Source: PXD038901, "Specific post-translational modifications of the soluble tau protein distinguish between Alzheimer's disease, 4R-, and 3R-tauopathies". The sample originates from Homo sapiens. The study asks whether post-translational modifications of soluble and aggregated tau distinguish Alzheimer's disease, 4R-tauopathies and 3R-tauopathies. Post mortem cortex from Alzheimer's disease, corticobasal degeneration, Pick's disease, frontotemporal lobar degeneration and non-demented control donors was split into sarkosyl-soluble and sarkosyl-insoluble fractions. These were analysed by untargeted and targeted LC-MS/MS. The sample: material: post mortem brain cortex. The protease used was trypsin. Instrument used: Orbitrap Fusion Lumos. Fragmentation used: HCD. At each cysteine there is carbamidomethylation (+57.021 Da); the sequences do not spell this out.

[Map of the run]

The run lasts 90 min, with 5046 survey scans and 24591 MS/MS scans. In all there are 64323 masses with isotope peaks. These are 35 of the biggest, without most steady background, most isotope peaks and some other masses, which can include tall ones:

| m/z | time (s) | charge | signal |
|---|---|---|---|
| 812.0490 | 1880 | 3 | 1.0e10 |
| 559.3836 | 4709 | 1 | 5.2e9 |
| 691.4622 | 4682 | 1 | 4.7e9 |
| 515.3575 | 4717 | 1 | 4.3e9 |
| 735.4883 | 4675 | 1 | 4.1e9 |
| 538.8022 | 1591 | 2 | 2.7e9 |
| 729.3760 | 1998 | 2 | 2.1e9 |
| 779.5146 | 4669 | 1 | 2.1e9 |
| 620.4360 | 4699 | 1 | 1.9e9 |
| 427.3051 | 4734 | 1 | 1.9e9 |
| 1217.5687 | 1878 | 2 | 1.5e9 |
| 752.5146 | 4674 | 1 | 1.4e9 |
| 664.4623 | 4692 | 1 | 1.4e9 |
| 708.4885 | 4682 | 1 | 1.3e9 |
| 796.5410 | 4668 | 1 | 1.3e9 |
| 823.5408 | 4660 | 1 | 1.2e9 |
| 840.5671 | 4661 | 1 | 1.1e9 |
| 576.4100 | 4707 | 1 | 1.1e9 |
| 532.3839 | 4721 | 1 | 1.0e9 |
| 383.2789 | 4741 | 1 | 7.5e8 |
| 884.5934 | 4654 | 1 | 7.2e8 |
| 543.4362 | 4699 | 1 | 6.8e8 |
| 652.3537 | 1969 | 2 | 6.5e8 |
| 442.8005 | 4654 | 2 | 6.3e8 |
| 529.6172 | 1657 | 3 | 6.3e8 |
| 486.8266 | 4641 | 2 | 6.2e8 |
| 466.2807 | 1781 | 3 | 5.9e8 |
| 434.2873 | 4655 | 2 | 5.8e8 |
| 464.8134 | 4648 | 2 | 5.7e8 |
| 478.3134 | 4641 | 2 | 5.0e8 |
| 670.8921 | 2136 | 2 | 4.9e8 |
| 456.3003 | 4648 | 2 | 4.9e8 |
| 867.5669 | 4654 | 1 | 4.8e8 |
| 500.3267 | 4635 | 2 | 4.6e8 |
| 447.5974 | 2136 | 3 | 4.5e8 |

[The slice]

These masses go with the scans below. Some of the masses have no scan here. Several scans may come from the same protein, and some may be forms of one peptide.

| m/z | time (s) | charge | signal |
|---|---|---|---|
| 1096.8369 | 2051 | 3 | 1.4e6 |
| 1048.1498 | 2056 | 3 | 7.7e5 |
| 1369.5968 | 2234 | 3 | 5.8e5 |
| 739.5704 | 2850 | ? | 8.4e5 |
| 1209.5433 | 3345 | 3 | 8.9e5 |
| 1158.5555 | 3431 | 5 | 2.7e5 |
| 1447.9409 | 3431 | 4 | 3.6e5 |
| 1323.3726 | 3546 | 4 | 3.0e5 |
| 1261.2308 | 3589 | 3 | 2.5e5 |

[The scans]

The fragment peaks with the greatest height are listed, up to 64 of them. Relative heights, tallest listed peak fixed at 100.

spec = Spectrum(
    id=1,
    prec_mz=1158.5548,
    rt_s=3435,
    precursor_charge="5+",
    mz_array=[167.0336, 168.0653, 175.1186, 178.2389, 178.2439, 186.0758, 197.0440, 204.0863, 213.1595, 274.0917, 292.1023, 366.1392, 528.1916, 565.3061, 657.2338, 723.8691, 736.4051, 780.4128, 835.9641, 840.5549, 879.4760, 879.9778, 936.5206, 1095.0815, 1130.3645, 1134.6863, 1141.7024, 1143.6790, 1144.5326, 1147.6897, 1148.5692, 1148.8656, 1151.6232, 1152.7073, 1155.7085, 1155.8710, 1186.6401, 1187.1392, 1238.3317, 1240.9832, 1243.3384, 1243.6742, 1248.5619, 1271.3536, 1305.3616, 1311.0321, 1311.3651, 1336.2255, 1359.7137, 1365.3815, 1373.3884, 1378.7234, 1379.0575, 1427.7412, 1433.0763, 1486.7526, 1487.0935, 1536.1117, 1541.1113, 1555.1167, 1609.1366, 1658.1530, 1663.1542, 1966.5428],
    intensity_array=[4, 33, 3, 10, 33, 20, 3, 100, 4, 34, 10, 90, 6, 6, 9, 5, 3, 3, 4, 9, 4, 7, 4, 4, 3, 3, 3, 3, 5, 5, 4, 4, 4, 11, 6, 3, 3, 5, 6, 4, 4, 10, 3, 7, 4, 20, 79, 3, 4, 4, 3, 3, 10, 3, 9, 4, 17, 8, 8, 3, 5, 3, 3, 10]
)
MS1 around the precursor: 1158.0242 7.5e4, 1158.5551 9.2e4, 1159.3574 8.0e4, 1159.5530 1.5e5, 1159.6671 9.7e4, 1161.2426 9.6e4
Ranking:
1. LVEAAEAHAQQLGQLALN[Glycan:HexNAc4Hex5Fuc1NeuAc1]LSSIILDVNQDRLTQR picked at isotope +1 (probable)
Annotated peaks: 175.12 (y1); 565.31 (y9++); 835.96 (y14++); 879.48 (y15++); 213.16 (b2); 1148.57 (b11); 723.87 (b14++); 780.41 (b15++); 168.07 (HexNAc-2H2O); 186.08 (HexNAc-H2O); 204.09 (HexNAc); 274.09 (NeuAc-H2O); 292.10 (NeuAc); 366.14 (HexHexNAc); 528.19 (Hex2HexNAc); 657.23 (HexHexNAcNeuAc); 1243.34 (Y0+++); 1311.03 (Y1+++); 1359.71 (Y1+Fuc+++); 1378.72 (Y2+++); 1486.75 (Y4+++); 879.98 (y15++ 13C); 1243.67 (Y0+++ 13C); 1311.37 (Y1+++ 13C); 1379.06 (Y2+++ 13C); 1487.09 (Y4+++ 13C)

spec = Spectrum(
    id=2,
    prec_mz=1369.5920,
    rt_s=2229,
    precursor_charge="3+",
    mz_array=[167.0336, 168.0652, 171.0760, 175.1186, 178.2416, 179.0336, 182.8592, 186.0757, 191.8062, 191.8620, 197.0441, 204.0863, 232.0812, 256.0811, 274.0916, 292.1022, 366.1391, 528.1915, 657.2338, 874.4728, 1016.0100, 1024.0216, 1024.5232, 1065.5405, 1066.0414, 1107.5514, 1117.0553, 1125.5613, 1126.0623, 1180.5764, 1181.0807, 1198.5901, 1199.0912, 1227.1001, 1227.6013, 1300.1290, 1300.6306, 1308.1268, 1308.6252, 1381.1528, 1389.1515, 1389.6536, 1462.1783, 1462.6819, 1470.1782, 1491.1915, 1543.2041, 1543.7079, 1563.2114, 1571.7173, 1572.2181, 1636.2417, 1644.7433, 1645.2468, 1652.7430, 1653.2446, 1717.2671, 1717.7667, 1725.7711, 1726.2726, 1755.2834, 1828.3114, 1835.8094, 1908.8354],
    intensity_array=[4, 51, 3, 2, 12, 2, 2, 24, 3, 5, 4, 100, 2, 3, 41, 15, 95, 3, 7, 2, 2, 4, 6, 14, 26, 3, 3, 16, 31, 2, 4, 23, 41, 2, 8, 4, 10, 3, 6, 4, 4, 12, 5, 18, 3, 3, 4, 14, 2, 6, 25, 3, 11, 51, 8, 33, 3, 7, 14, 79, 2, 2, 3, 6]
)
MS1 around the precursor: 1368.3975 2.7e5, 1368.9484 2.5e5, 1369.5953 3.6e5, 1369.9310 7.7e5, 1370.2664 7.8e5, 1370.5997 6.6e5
Ranking: not identified

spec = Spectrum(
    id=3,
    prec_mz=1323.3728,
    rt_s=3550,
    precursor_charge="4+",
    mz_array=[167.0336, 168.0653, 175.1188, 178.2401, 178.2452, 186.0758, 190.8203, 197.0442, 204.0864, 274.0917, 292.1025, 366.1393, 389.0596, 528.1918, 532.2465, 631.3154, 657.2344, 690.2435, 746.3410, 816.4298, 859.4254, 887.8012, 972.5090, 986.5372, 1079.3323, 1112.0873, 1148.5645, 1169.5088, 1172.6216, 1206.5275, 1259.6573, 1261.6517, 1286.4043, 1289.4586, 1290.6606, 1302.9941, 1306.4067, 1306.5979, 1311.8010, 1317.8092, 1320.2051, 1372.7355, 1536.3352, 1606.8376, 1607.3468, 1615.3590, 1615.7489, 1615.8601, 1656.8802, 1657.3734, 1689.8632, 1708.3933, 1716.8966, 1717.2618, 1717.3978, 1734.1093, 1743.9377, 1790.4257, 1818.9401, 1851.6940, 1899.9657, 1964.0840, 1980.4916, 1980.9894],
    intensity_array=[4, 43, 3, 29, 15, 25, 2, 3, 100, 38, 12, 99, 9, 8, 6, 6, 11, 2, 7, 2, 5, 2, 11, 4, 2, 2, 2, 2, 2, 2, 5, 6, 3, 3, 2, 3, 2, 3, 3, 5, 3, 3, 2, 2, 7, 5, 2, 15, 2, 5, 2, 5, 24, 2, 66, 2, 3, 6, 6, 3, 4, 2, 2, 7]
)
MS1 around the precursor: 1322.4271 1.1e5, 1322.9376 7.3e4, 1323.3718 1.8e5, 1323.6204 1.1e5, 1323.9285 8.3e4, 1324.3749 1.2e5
Ranking:
1. LVEAAEAHAQQLGQLALNLSSIILDVNQDR, glycosylated (about 2061 Da of glycan, composition uncertain) (probable)
Annotated peaks: 175.12 (y1); 532.25 (y4); 631.32 (y5); 746.34 (y6); 859.43 (y7); 972.51 (y8); 1172.62 (y10); 1259.66 (y11); 1372.74 (y12); 1148.56 (b11); 1261.65 (b12); 1743.94 (b17); 168.07 (HexNAc-2H2O); 186.08 (HexNAc-H2O); 204.09 (HexNAc); 366.14 (HexHexNAc); 528.19 (Hex2HexNAc); 1615.36 (Y0++); 1716.90 (Y1++); 1980.49 (Y4++); 1615.86 (Y0++ 13C); 1717.40 (Y1++ 13C); 1980.99 (Y4++ 13C)

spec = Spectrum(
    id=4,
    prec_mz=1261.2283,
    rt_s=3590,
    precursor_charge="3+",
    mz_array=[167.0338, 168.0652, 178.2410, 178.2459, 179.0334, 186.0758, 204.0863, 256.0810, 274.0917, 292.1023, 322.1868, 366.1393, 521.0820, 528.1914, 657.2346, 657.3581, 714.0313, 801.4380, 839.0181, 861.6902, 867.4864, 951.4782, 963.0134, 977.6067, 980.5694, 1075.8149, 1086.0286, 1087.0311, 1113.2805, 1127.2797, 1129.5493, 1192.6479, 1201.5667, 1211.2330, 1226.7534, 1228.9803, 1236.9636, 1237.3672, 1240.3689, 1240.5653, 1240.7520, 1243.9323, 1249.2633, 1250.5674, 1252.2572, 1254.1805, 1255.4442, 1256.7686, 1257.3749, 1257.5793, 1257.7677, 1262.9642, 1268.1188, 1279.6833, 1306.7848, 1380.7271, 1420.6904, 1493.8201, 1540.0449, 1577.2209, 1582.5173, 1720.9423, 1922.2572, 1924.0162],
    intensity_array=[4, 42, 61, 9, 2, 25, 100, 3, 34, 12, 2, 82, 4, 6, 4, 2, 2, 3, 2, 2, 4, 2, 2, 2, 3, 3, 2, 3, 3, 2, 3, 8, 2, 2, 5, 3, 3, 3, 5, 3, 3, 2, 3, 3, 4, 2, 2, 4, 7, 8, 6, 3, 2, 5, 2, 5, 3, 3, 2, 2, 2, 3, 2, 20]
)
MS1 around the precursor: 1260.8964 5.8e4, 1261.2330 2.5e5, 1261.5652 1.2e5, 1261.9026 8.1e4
Ranking:
1. LNLTSPDLFWLVFR, glycosylated (about 2061 Da of glycan, composition uncertain) (probable)
Annotated peaks: 322.19 (y2); 867.49 (y6); 980.57 (y7); 1192.65 (y9); 1279.68 (y10); 1380.73 (y11); 1493.82 (y12); 168.07 (HexNAc-2H2O); 186.08 (HexNAc-H2O); 204.09 (HexNAc); 366.14 (HexHexNAc); 528.19 (Hex2HexNAc); 1720.94 (Y0); 1924.02 (Y1)

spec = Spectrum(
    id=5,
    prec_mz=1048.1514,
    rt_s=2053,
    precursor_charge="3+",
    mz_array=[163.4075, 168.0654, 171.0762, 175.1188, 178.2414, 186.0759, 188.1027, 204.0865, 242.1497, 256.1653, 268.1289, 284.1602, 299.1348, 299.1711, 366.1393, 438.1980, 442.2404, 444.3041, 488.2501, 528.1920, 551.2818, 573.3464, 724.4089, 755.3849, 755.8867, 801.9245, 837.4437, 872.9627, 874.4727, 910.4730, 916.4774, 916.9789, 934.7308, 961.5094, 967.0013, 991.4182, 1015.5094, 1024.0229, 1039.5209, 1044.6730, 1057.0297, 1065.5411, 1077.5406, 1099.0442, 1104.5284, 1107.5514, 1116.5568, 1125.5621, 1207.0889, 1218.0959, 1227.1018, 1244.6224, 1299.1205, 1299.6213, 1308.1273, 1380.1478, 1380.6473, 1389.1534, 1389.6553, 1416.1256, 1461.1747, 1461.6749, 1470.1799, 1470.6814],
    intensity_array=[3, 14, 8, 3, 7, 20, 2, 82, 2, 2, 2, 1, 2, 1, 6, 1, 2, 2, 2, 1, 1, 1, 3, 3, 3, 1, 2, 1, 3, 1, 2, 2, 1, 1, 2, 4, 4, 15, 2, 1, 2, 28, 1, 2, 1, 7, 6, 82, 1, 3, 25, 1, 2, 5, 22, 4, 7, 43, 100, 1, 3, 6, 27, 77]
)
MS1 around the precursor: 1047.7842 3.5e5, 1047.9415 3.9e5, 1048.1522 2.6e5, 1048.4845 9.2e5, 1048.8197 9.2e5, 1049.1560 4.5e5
Ranking:
1. N[Glycan:HexNAc3Hex3]TSAASTAQLVEATEELRR (probable)
Annotated peaks: 175.12 (y1); 444.30 (y3); 573.35 (y4); 874.47 (y7); 801.92 (y14++); 837.44 (y15++); 872.96 (y16++); 916.48 (y17++); 967.00 (y18++); 188.10 (a2); 168.07 (HexNAc-2H2O); 186.08 (HexNAc-H2O); 204.09 (HexNAc); 366.14 (HexHexNAc); 528.19 (Hex2HexNAc); 1024.02 (Y0++); 1125.56 (Y1++); 1227.10 (Y2++); 1308.13 (Y3++); 1389.15 (Y4++); 1470.18 (Y5++); 242.15 (QL internal); 916.98 (y17++ 13C); 1389.66 (Y4++ 13C); 1470.68 (Y5++ 13C)

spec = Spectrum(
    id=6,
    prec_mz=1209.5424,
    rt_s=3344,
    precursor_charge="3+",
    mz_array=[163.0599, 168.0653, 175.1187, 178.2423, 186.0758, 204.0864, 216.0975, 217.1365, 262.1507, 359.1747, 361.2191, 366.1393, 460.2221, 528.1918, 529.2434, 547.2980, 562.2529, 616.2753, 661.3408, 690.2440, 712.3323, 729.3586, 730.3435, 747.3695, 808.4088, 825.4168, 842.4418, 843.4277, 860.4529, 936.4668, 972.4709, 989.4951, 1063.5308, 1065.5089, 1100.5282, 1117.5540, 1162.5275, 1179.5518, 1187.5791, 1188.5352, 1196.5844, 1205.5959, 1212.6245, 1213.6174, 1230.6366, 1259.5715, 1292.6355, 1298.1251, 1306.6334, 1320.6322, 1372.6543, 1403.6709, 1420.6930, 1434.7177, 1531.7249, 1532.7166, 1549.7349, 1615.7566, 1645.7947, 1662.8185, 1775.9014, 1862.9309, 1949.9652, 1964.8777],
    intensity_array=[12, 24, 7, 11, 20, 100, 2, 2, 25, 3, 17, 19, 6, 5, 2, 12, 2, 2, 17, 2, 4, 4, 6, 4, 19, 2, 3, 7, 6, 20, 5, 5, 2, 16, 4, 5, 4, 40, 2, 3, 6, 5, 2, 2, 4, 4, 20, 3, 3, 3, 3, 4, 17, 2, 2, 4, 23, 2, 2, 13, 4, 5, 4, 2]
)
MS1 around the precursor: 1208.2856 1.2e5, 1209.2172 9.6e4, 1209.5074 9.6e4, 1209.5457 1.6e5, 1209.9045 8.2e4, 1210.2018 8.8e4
Ranking: no peptide assigned

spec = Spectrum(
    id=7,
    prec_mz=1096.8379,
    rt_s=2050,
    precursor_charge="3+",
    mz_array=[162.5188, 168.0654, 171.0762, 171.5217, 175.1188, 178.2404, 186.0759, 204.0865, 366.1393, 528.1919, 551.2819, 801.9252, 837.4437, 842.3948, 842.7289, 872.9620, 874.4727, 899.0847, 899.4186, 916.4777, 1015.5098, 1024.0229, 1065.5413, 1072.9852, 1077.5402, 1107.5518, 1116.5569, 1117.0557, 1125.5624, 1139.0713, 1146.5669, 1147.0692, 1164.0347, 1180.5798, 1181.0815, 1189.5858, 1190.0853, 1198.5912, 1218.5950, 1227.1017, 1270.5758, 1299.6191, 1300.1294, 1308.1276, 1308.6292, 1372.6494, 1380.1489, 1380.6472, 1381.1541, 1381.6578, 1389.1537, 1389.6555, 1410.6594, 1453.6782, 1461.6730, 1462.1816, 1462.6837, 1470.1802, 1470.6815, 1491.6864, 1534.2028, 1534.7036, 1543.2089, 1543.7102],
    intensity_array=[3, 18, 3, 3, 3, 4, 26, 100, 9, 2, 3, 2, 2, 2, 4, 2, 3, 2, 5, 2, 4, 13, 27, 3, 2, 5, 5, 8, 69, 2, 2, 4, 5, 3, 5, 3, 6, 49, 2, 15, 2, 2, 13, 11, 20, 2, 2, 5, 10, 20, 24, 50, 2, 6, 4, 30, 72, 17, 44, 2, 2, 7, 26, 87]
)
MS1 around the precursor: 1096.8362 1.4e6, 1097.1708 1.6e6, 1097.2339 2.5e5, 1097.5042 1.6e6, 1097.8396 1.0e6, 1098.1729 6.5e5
Ranking:
1. N[Glycan:HexNAc3Hex3Fuc1]TSAASTAQLVEATEELRR (probable)
Annotated peaks: 175.12 (y1); 874.47 (y7); 801.93 (y14++); 837.44 (y15++); 872.96 (y16++); 916.48 (y17++); 168.07 (HexNAc-2H2O); 186.08 (HexNAc-H2O); 204.09 (HexNAc); 366.14 (HexHexNAc); 528.19 (Hex2HexNAc); 1024.02 (Y0++); 1125.56 (Y1++); 1198.59 (Y1+Fuc++); 1227.10 (Y2++); 1300.13 (Y2+Fuc++); 1308.13 (Y3++); 1389.15 (Y4++); 1470.18 (Y5++); 1308.63 (Y3++ 13C); 1389.66 (Y4++ 13C); 1470.68 (Y5++ 13C)

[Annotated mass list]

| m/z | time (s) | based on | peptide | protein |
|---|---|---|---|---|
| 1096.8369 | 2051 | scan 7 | N[Glycan:HexNAc3Hex3Fuc1]TSAASTAQLVEATEELRR | LAMB2 |
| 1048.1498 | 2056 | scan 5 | N[Glycan:HexNAc3Hex3]TSAASTAQLVEATEELRR | LAMB2 |
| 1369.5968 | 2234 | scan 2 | unlabelled | - |
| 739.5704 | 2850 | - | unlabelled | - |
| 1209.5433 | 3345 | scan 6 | unlabelled | - |
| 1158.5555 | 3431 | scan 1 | LVEAAEAHAQQLGQLALN[Glycan:HexNAc4Hex5Fuc1NeuAc1]LSSIILDVNQDRLTQR picked at isotope +1 | LAMA5 |
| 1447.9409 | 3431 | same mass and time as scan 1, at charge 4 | LVEAAEAHAQQLGQLALN[Glycan:HexNAc4Hex5Fuc1NeuAc1]LSSIILDVNQDRLTQR picked at isotope +1 | LAMA5 |
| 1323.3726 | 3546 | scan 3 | LVEAAEAHAQQLGQLALNLSSIILDVNQDR, glycosylated (about 2061 Da of glycan, composition uncertain) | LAMA5 |
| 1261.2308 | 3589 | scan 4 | LNLTSPDLFWLVFR plus an N-glycan near 2061 Da; its composition is open | LAMA5 |

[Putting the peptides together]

- Scans 1, 3 and 4: 3 peptides of Laminin subunit alpha-5 (LAMA5, O15230). These scans cover residues 920-933 and 2484-2517 of its 3695 residues.